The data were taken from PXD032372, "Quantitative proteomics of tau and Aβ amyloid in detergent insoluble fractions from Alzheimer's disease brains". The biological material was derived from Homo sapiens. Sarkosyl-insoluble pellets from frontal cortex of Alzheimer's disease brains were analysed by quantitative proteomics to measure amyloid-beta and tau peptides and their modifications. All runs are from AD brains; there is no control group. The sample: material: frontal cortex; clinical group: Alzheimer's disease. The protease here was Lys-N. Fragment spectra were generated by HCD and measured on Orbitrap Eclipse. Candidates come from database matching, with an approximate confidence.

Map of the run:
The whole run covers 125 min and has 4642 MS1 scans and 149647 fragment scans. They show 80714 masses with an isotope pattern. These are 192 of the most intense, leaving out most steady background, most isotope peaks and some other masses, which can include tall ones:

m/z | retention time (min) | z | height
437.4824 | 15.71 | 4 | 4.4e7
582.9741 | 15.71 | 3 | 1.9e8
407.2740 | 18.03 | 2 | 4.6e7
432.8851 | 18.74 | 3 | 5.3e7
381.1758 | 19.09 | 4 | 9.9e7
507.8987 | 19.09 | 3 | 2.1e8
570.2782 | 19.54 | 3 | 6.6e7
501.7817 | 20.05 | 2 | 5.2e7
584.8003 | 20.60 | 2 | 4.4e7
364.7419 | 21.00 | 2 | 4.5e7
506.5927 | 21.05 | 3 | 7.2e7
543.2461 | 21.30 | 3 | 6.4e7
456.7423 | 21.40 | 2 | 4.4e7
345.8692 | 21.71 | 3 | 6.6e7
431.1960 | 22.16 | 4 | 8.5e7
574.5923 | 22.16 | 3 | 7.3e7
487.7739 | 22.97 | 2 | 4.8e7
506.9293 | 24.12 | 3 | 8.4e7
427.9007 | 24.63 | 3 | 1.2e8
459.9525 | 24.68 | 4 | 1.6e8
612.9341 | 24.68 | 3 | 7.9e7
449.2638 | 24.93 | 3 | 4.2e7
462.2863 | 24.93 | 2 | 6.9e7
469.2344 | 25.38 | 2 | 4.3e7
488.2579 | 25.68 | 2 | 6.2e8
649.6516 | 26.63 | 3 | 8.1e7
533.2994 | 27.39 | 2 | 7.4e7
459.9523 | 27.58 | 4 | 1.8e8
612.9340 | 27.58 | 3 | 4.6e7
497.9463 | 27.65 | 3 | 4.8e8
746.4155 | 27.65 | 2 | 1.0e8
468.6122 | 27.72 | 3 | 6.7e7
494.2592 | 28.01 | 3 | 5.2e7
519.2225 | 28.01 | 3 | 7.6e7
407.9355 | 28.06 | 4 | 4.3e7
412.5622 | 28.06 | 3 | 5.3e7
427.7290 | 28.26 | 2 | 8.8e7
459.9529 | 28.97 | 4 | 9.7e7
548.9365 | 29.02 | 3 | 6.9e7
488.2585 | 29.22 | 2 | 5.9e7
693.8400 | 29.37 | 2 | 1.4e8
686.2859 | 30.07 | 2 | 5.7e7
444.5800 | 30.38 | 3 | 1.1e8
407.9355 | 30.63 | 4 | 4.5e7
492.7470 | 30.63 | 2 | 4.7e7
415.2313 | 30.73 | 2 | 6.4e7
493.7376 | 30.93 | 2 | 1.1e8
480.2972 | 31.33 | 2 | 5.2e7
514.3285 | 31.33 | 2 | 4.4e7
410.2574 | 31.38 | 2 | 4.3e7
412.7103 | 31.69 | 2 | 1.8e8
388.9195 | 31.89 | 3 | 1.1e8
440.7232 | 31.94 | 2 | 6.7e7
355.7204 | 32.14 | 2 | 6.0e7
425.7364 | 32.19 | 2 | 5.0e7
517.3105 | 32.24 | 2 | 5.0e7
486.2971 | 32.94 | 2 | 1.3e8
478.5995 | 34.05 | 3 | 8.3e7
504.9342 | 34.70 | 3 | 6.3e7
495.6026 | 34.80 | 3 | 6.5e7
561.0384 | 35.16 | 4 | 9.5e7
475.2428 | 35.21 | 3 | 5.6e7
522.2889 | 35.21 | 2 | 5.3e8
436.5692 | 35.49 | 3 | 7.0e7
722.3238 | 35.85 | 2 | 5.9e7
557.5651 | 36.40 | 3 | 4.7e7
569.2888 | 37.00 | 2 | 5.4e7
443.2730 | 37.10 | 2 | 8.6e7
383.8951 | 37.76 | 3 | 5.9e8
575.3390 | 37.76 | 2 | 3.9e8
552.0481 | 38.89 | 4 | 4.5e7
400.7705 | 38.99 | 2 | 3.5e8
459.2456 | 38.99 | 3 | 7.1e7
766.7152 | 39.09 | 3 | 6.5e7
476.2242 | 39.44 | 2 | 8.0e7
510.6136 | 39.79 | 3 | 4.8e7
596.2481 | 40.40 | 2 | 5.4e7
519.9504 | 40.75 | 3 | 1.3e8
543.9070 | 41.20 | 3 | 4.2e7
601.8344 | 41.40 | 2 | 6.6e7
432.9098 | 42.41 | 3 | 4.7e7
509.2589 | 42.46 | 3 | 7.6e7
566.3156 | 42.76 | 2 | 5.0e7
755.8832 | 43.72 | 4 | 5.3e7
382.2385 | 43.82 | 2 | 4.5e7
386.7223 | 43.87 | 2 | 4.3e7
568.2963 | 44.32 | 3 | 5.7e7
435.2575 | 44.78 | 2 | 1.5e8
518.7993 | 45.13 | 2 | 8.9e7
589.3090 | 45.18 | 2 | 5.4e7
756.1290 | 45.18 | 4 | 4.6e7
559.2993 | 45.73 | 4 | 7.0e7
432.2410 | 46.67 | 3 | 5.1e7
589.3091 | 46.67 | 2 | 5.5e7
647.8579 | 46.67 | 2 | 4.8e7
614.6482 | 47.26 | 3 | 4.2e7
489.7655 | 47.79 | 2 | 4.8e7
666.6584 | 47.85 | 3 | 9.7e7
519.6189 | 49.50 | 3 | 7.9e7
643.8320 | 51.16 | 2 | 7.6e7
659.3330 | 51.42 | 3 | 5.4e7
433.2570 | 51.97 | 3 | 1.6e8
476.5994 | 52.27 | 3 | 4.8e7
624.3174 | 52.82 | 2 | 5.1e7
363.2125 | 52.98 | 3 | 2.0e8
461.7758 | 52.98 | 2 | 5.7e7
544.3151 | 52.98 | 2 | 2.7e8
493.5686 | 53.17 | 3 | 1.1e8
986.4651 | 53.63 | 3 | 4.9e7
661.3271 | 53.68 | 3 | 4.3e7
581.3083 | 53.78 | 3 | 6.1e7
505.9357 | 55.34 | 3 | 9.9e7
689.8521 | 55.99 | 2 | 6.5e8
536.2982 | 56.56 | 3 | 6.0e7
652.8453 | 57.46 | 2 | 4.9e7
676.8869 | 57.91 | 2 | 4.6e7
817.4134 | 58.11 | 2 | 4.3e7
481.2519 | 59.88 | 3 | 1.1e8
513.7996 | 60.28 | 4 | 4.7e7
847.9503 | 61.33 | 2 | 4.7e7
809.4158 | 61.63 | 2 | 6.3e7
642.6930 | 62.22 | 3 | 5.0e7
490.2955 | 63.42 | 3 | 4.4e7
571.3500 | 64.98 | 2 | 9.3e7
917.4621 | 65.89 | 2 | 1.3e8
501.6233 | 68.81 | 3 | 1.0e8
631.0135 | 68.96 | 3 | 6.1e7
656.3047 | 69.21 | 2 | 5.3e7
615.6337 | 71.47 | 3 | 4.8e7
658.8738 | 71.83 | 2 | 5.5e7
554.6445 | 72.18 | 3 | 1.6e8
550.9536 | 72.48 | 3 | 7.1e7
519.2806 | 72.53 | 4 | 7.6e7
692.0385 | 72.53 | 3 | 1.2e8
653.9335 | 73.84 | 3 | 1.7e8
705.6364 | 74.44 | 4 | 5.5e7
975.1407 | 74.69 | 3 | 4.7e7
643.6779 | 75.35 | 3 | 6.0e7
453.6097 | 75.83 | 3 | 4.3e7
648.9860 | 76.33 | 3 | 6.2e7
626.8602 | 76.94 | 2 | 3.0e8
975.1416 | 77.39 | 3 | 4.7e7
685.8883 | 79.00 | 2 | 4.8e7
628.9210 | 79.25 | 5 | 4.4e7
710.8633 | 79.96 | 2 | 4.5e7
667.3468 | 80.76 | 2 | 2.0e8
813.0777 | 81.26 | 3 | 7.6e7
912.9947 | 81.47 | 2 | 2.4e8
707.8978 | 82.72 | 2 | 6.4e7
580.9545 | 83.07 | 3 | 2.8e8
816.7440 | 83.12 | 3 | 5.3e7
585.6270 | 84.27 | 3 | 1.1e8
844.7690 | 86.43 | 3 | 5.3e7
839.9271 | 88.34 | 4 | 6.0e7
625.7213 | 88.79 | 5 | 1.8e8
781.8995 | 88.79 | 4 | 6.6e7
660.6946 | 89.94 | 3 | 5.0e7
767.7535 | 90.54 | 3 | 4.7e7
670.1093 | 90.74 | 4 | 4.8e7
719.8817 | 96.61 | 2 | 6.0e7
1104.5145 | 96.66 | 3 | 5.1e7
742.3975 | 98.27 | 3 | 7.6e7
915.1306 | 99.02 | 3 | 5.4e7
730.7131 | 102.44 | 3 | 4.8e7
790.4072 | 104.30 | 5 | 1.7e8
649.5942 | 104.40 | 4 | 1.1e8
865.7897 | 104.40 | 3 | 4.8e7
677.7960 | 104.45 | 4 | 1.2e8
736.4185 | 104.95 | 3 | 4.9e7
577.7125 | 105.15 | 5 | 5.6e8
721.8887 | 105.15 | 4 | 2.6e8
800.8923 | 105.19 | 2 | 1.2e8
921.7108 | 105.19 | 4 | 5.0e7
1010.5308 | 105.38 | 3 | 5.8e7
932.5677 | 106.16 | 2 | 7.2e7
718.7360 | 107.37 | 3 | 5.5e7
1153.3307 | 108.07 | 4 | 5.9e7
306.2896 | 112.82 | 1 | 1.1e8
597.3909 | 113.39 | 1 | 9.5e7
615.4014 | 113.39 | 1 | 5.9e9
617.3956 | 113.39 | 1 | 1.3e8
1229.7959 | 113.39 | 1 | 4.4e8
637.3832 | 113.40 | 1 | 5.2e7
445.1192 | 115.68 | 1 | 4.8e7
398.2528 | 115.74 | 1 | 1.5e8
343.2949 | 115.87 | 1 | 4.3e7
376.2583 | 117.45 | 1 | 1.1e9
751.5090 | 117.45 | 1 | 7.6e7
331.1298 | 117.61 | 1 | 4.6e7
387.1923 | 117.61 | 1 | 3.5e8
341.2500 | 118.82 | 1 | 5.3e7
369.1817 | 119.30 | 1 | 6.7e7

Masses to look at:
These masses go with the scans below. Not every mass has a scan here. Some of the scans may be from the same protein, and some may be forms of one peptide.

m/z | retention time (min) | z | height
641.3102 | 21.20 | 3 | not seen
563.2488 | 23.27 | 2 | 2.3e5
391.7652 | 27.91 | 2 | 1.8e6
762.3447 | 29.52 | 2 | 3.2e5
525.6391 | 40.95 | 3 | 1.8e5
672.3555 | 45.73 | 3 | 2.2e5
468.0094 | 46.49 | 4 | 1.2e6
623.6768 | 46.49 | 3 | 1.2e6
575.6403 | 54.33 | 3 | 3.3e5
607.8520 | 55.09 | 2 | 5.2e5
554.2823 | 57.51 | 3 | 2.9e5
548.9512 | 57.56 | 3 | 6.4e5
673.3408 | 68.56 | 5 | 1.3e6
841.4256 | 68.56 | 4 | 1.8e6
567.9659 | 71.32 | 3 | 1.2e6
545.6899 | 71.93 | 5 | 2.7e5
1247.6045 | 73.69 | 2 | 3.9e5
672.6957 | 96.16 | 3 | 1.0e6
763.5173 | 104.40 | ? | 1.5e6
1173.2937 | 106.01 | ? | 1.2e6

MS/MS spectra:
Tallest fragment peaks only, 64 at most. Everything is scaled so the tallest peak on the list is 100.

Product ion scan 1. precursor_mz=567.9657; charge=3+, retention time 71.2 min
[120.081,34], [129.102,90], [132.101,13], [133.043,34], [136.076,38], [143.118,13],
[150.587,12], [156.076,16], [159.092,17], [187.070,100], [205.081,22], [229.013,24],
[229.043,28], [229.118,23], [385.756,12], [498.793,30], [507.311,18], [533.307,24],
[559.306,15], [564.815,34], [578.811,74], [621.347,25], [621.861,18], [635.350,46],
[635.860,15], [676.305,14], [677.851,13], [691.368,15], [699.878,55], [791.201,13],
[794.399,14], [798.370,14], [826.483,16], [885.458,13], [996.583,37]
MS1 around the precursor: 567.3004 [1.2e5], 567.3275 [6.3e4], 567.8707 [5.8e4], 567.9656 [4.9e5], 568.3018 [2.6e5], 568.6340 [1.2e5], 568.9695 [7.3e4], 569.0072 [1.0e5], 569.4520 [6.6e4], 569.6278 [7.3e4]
Annotated peaks: y2 +EG (205.08) | b7 (826.48) | b9 +GL (996.58) | b9(2+) (498.79) | b10(2+) +C[+57.0215] (578.81) | b11(2+) +L (635.35) | b12(2+) +E (699.88) | y2-H2O (187.07) | b12-NH3(2+) (691.37) | internal EV (229.12) | imm(C(cam)) (133.04)
Peptide: KIREIADGLC[+57.0215]LEVEG
Confidence: 90%
Close rivals: -
Source protein: Translationally-controlled tumor protein (TPT1, P13693)

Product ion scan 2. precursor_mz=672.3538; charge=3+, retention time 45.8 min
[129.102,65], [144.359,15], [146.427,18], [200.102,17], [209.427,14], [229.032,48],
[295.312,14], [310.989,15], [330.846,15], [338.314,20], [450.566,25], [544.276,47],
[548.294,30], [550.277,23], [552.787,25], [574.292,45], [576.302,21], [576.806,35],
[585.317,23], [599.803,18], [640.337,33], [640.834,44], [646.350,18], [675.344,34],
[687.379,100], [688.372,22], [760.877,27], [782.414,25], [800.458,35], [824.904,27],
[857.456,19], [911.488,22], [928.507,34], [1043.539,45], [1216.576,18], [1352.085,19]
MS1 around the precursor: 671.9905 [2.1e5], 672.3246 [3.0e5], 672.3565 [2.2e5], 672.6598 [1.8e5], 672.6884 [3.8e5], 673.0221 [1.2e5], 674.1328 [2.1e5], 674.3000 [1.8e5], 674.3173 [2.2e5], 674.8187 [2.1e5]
Annotated peaks: y6 (574.29) | y7 +L (687.38) | y8 +L (800.46) | y9 +Q (928.51) | y10 +D (1043.54) | b10(2+) (544.28) | y9-NH3 (911.49) | y12-NH3(2+) (599.80) | b7-H2O (782.41)
Peptide: KGKTEQQTADQLLARADAA
Confidence: 90%
Close rivals: -
Source protein: Laminin subunit gamma-1 (LAMC1, P11047)

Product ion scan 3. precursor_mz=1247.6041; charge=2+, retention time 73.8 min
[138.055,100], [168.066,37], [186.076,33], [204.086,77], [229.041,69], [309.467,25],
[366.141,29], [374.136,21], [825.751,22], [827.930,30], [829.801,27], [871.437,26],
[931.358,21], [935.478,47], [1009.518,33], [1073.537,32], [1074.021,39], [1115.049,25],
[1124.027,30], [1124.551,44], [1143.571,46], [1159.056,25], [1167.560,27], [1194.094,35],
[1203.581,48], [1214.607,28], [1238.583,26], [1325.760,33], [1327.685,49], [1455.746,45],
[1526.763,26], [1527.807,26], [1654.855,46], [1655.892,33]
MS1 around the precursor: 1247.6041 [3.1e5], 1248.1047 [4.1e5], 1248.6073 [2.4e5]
Annotated peaks: b10 (1143.57) | b11 +A (1214.61) | b12 +L (1327.69) | b13 +Q (1455.75) | b14 +A (1526.76) | b16 +GA (1654.86) | b16(2+) (827.93) | b17(2+) +S (871.44) | b18(2+) +Q (935.48) | b20(2+) +FE (1073.54) | b21(2+) +T (1124.03) | b22(2+) +S (1167.56) | b21-H2O(2+) (1115.05) | b22-NH3(2+) (1159.06) | b23-H2O(2+) (1194.09) | parent-H2O(2+) (1238.58)
Peptide: KLSELDDRADALQAGASQFETSAA
Confidence: 90%
Close rivals: -
Source protein: Vesicle-associated membrane protein 2 (VAMP2, P63027) (or a close relative)

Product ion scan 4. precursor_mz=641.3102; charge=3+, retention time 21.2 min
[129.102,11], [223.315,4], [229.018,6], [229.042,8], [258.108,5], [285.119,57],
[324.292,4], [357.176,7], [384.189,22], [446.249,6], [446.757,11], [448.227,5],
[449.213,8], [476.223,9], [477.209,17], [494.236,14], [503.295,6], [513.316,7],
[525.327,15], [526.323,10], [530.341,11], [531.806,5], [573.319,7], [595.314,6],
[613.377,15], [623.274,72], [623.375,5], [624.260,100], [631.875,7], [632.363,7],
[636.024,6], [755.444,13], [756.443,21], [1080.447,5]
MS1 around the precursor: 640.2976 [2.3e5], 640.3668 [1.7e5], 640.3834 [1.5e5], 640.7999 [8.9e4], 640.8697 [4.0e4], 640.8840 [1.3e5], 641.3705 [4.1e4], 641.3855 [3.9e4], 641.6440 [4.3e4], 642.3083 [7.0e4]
Annotated peaks: b8(2+) (446.76) | b9(2+) +L (503.30) | b10(2+) +G (531.81)
Peptide: KIVGHLDELGM[+15.9949]GSAFC[+57.0215]TA
Confidence: 35%
Close rivals: -
Source protein: Fibrocystin-L (PKHD1L1, Q86WI1), if the peptide is right

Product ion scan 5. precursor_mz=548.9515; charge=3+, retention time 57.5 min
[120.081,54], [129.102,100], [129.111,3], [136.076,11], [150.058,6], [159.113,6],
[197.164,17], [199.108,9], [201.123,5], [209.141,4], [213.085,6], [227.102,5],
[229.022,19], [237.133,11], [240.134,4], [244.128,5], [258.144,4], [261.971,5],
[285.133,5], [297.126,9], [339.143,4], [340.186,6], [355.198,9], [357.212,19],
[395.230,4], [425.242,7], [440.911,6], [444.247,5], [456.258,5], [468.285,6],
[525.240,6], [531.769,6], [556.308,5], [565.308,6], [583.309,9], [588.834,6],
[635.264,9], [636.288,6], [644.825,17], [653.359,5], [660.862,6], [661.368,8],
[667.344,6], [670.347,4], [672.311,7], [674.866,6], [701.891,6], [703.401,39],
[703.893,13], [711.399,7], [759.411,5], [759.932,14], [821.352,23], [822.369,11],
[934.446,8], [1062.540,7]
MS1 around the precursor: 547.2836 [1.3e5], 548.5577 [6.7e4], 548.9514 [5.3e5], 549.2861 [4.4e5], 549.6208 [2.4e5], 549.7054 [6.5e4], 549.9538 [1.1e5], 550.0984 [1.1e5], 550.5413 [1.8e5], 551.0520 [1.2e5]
Annotated peaks: y1 +M (150.06) | y2 +F (297.13) | y5 +NSH (635.26) | y7 +SV (821.35) | y8 +L (934.45) | y9 +K (1062.54) | y9(2+) (531.77) | y11(2+) +PE (644.83) | b3 +KID (357.21) | b5 +PE (583.31) | b6 +K (711.40) | b8(2+) +LS (456.26) | b12(2+) (674.87) | b3-NH3 (340.19) | b5-H2O (565.31) | internal NSH (339.14) | internal PEK (355.20) | internal PEKL (468.29) | imm(F) (120.08)
Peptide: KIDPEKLSVNSHFM
Confidence: 99%
Close rivals: -
Source protein: Acyl carrier protein, mitochondrial (NDUFAB1, O14561)

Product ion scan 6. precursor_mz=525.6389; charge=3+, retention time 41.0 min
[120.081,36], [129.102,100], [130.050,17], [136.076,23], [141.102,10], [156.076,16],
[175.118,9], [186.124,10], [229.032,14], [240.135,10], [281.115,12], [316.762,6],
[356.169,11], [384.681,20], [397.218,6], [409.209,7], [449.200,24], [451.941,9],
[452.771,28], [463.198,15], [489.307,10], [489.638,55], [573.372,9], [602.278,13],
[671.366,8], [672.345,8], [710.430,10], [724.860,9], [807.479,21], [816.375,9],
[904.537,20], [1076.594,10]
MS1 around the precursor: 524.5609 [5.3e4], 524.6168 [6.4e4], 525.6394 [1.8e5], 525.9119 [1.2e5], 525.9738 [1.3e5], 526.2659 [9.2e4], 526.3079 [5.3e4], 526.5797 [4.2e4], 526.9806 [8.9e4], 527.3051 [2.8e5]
Annotated peaks: y1 +R (175.12) | y5 (573.37) | y6 +H (710.43) | y7 +P (807.48) | y8 +P (904.54) | y8(2+) (452.77) | b7 (671.37)
Peptide: KADLATAPPHVTVVR
Confidence: 90%
Close rivals: -
Source protein: Leucine-rich repeat-containing protein 47 (LRRC47, Q8N1G4)

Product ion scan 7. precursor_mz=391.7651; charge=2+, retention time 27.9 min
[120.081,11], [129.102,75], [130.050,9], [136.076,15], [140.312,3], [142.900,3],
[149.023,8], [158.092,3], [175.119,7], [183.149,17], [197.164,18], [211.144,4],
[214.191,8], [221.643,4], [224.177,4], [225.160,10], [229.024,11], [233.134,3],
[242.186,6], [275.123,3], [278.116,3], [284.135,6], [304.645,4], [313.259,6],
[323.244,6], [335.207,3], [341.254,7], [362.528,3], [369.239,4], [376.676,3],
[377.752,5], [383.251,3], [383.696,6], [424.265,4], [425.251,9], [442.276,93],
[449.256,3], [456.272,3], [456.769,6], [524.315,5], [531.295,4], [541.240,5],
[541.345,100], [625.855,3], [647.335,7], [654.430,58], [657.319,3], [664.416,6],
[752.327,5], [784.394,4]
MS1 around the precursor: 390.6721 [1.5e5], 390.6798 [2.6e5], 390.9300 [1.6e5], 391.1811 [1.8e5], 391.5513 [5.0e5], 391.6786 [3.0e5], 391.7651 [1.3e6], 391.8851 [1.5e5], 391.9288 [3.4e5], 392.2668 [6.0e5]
Annotated peaks: y1 +R (175.12) | y4 +PLG (442.28) | y4(2+) (221.64) | y5 +V (541.35) | y6 +I (654.43) | b2 +KI (242.19) | b3 +V (341.25) | y1-NH3 (158.09) | y4-H2O (424.27) | y4-NH3 (425.25) | y5-NH3 (524.32) | b2-H2O (224.18) | b2-NH3 (225.16) | b3-H2O (323.24) | b4-NH3(2+) (211.14) | a2 (214.19) | a3 (313.26) | parent-NH3(2+) (383.25)
Peptide: KIVPLGR
Confidence: 95%
Close rivals: -
Source protein: Leucine-rich repeat-containing protein 47 (LRRC47, Q8N1G4)

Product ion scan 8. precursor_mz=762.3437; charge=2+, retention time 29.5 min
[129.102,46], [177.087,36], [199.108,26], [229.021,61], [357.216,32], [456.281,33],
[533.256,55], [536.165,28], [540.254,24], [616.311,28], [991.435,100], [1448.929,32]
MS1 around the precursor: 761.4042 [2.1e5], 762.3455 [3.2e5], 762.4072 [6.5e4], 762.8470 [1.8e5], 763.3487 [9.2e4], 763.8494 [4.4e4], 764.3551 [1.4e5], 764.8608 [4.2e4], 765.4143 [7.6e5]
Annotated peaks: y2 +TG (177.09) | y6 (533.26) | b3 +KEV (357.22) | b4 +V (456.28) | b5 +C[+57.0215] (616.31) | b8 +TNC[+57.0215] (991.44) | internal PT (199.11)
Peptide: KEVVC[+57.0215]TNC[+57.0215]PTGTTG
Confidence: 90%
Close rivals: -
Source protein: Laminin subunit gamma-1 (LAMC1, P11047)

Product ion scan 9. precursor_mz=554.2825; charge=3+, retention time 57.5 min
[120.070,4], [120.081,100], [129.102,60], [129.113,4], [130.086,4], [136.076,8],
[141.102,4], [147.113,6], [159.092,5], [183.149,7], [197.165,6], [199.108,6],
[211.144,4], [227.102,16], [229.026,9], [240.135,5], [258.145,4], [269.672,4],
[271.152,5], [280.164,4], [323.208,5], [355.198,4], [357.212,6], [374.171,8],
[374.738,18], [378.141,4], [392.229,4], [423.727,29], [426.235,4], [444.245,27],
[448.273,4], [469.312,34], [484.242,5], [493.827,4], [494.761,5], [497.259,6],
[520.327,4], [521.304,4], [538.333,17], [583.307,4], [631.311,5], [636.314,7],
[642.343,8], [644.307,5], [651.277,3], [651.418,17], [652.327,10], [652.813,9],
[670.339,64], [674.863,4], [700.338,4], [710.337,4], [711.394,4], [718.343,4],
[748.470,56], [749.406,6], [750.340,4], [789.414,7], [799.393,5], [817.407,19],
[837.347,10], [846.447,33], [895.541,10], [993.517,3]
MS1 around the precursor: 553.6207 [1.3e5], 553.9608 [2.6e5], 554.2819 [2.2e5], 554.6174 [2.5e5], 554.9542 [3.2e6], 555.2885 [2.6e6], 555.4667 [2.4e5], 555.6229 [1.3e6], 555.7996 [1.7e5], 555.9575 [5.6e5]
Compared with scan 5, this peptide measures about 15.99 Da heavier. Shared peaks include scan 5's b3, b5, b6 and b12(2+). Moved by the same mass, divided by the ion's charge: scan 5's y7 to 837.35, y11(2+) to 652.81.
Annotated peaks: y7 (837.35) | y11(2+) (652.81) | y12(2+) +D (710.34) | b3 +KID (357.21) | b5 +PE (583.31) | b6 +K (711.39) | b12(2+) (674.86) | y11-NH3(2+) (644.31) | imm(F) (120.08)
Peptide: KIDPEKLSVNSHFM[+15.9949]
Confidence: 90%
Close rivals: -
Source protein: Acyl carrier protein, mitochondrial (NDUFAB1, O14561)

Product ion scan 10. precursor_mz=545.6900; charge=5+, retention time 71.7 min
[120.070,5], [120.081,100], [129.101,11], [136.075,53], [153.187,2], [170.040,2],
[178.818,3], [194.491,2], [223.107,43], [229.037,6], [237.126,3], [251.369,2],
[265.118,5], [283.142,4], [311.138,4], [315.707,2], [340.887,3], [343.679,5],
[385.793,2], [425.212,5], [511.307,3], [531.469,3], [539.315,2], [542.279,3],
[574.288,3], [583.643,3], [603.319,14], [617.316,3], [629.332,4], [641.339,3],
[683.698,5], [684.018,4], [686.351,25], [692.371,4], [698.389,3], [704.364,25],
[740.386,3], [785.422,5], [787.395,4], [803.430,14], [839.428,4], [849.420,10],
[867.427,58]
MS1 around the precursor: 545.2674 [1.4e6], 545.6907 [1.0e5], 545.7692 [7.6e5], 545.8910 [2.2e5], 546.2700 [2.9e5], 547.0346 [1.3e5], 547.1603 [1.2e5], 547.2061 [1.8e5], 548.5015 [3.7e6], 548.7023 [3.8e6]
Annotated peaks: -
Peptide: unassigned

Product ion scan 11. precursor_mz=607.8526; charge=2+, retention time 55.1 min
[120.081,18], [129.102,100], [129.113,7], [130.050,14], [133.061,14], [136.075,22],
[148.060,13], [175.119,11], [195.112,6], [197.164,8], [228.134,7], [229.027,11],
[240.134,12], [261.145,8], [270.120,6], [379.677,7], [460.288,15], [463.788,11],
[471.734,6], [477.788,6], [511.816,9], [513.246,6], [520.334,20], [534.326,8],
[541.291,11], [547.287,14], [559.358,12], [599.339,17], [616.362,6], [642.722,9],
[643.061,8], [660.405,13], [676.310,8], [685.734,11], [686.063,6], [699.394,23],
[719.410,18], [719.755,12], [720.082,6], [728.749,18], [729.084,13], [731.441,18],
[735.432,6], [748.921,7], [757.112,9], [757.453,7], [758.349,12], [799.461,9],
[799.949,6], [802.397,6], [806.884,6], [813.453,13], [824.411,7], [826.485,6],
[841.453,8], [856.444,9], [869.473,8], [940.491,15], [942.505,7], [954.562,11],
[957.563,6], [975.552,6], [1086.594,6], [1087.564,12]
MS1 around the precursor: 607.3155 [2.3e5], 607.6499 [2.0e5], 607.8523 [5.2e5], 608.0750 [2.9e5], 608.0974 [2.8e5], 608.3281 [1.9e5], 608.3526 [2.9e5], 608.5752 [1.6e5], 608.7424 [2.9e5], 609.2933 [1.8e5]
Annotated peaks: y1 +E (148.06) | y2 +L (261.15) | y5 +KNL (616.36) | y8 +LEV (957.56) | y9 +E (1086.59) | b5 (599.34) | b8 +KNL (954.56) | b8(2+) (477.79) | b9(2+) +L (534.33) | y1-H2O (130.05) | b2-H2O (240.13)
Peptide: KELEVKNLLE
Confidence: 90%
Close rivals: -
Source protein: Laminin subunit gamma-1 (LAMC1, P11047)

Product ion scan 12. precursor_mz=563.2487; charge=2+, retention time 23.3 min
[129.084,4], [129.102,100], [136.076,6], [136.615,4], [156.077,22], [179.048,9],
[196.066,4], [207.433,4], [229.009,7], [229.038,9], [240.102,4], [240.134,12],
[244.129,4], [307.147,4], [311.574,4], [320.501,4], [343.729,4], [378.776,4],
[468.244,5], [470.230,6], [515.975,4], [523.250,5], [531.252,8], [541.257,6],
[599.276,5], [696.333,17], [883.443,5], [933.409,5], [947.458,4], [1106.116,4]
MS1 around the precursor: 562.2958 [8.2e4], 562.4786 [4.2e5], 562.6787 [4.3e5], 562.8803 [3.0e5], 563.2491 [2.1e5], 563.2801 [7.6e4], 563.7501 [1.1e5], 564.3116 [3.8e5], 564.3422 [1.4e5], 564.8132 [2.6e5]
Annotated peaks: y1 +C[+57.0215] (179.05) | y2 +K (307.15) | b2 +KD (244.13) | b8 (947.46) | parent-CH4SO(2+) (531.25)
Peptide: KDGLEM[+15.9949]EKC[+57.0215]
Confidence: 90%
Close rivals: -
Source protein: Translationally-controlled tumor protein (TPT1, P13693)

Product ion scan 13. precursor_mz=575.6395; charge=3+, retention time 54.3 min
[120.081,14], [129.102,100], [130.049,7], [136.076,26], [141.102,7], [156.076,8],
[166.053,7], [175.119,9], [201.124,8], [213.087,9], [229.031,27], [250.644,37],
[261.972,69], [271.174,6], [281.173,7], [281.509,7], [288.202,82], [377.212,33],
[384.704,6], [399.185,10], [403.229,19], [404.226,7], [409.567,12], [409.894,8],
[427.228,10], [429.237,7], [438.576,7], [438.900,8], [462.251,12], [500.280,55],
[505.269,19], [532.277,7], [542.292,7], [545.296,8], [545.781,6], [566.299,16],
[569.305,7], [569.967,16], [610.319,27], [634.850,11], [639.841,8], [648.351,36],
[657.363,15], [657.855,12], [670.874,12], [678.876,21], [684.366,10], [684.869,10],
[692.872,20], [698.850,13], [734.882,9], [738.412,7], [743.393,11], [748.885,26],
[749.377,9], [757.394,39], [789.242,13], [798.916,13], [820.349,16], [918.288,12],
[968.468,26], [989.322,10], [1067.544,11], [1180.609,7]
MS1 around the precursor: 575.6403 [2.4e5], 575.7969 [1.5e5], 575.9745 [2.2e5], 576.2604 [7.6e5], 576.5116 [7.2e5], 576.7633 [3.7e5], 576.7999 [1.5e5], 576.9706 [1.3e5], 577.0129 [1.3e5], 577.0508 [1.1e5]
Annotated peaks: y6 (610.32) | y7 +K (738.41) | y8(2+) +D (427.23) | y9 +D (968.47) | y10 +V (1067.54) | y11 +L (1180.61) | y13(2+) +SE (698.85) | y15(2+) +SL (798.92) | b5 (545.30) | y1-H2O (129.10) | parent-NH3(3+) (569.97) | imm(F) (120.08)
Peptide: KSLSELVDDKFGTGTK
Confidence: 90%
Close rivals: -
Source protein: PH and SEC7 domain-containing protein 2 (PSD2, Q9BQI7)

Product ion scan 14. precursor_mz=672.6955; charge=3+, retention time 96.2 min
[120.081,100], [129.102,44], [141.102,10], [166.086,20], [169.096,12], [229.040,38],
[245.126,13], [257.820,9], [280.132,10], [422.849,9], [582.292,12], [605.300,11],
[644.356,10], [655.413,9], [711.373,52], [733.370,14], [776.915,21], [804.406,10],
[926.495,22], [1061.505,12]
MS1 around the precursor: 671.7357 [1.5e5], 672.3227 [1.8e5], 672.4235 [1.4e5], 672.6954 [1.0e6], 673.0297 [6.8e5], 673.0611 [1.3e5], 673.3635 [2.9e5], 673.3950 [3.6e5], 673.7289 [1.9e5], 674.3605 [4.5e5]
Annotated peaks: y1 +F (166.09) | y2 +N (280.13) | b7 (733.37) | b8 +A (804.41) | b10 +EQ (1061.51) | b14(2+) (776.92) | b13-H2O(2+) (711.37) | internal PF (245.13) | imm(F) (120.08)
Peptide: KPFMTGAAEQIKHILANF
Confidence: 90%
Close rivals: -
Source protein: Translationally-controlled tumor protein (TPT1, P13693) (or a close relative)

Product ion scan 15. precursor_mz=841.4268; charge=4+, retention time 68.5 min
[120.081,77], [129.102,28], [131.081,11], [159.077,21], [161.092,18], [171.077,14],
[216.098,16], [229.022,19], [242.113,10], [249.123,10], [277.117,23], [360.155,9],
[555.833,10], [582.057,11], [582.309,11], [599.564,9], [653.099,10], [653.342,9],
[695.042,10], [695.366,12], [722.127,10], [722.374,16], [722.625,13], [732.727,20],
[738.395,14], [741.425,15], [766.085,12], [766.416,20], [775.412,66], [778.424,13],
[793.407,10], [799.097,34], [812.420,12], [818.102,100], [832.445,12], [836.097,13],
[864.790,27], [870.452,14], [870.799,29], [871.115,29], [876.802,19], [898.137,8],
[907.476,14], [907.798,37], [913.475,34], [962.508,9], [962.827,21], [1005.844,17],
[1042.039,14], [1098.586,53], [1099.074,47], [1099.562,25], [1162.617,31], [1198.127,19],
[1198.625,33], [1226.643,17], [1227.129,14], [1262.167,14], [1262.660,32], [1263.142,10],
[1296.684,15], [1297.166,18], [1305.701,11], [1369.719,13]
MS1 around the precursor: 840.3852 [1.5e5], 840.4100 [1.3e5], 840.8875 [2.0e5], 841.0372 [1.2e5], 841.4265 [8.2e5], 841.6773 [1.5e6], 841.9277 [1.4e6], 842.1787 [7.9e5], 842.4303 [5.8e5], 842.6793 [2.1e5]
Compared with scan 3, the neutral mass is about 868.48 Da heavier. Moved by the same mass, divided by the ion's charge: scan 3's b16(2+) to 1262.17 (b23(2+) here), b17(2+) to 1305.70 (b24(2+) here), b18(2+) to 1369.72 (b25(2+) here).
Annotated peaks: y2 +AA (161.09) | b6 (741.43) | b9(2+) +QKL (555.83) | b15(2+) (913.48) | b18(2+) +ADA (1042.04) | b18(3+) (695.04) | b19(2+) +L (1098.59) | b19(3+) (732.73) | b20(2+) +Q (1162.62) | b20(3+) (775.41) | b21(2+) +A (1198.13) | b21(3+) (799.10) | b22(2+) +G (1226.64) | b22(3+) (818.10) | b23(2+) +A (1262.17) | b24(2+) +S (1305.70) | b24(3+) (870.80) | b25(2+) +Q (1369.72) | b26(3+) +F (962.51) | b24-H2O(2+) (1296.68) | b24-NH3(2+) (1297.17) | internal AS-CO (131.08) | internal AS (159.08) | internal SQ (216.10) | internal FE-CO (249.12) | internal FE (277.12) | imm(F) (120.08) | b21(2+) M+1 (1198.63) | b23(2+) M+1 (1262.66)
Peptide: KVLERDQKLSELDDRADALQAGASQFETSAA
Confidence: 90%
Close rivals: -
Source protein: Vesicle-associated membrane protein 2 (VAMP2, P63027) (or a close relative)

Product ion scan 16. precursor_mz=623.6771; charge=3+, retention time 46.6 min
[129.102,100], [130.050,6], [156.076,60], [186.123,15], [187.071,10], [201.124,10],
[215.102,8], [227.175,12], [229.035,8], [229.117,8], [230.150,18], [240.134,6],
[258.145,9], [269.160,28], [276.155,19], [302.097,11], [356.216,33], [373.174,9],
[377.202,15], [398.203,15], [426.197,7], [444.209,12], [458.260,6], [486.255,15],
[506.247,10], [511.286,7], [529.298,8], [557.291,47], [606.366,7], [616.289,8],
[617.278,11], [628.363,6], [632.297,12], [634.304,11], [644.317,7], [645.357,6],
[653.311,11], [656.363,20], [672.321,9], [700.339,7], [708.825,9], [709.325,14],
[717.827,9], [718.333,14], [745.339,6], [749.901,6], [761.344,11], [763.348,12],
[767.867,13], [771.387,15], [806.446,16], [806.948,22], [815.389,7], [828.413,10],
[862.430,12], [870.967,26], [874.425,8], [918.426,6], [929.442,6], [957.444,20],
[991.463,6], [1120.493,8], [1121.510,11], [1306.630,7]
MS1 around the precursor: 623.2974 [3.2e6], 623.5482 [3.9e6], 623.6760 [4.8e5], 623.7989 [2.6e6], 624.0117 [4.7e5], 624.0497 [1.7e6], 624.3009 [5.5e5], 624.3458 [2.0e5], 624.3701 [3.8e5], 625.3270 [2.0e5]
Annotated peaks: y5 (632.30) | y6 +E (761.34) | y7 +L (874.43) | y12(2+) (749.90) | y13(2+) +L (806.45) | y14(2+) +E (870.97) | b2 +KE (258.15) | b2-H2O (240.13) | a2 (230.15) | y13(2+) M+1 (806.95)
Peptide: KELVRQLQLEAEEQR
Confidence: 90%
Close rivals: -
Source protein: Leucine-rich repeat-containing protein 47 (LRRC47, Q8N1G4)

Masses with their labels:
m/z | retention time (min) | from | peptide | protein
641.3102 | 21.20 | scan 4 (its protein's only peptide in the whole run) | KIVGHLDELGM[+15.9949]GSAFC[+57.0215]TA (only a guess) | PKHD1L1, if the peptide is right (rests on one peptide)
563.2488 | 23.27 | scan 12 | KDGLEM[+15.9949]EKC[+57.0215] | TPT1
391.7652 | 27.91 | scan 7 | KIVPLGR | LRRC47
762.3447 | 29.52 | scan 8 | KEVVC[+57.0215]TNC[+57.0215]PTGTTG | LAMC1
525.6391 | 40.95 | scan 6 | KADLATAPPHVTVVR | LRRC47
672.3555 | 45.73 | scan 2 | KGKTEQQTADQLLARADAA | LAMC1
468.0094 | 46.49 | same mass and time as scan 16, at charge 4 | KELVRQLQLEAEEQR | LRRC47
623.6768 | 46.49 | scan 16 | KELVRQLQLEAEEQR | LRRC47
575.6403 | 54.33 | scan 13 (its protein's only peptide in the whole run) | KSLSELVDDKFGTGTK | PSD2 (rests on one peptide)
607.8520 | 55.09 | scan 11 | KELEVKNLLE | LAMC1
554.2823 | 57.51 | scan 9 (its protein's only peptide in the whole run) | KIDPEKLSVNSHFM[+15.9949] | NDUFAB1 (rests on one peptide)
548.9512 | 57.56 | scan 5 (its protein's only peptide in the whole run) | KIDPEKLSVNSHFM | NDUFAB1 (rests on one peptide)
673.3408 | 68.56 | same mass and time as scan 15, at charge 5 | KVLERDQKLSELDDRADALQAGASQFETSAA | VAMP2 (or a close relative)
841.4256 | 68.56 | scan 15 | KVLERDQKLSELDDRADALQAGASQFETSAA | VAMP2 (or a close relative)
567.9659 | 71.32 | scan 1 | KIREIADGLC[+57.0215]LEVEG | TPT1
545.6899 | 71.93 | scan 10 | not assigned | -
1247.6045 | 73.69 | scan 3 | KLSELDDRADALQAGASQFETSAA | VAMP2 (or a close relative)
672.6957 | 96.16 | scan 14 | KPFMTGAAEQIKHILANF | TPT1 (or a close relative)
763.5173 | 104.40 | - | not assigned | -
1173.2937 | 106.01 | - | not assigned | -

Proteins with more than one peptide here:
- Scans 1, 12 and 14: 3 peptides of Translationally-controlled tumor protein (TPT1, P13693). These scans cover residues 19-33, 112-129 and 164-172 of its 172 residues. 1 of the peptides could also come from a close relative.
- Scans 2, 8 and 11: 3 peptides of Laminin subunit gamma-1 (LAMC1, P11047). These scans cover residues 788-801 and 1317-1345 of its 1609 residues.
- Scans 3 and 15: 2 peptides of Vesicle-associated membrane protein 2 (VAMP2, P63027). These scans cover residues 52-82 of its 116 residues. Each could also come from a close relative.
- Scans 6, 7 and 16: 3 peptides of Leucine-rich repeat-containing protein 47 (LRRC47, Q8N1G4). These scans cover residues 398-404, 410-424 and 569-583 of its 583 residues.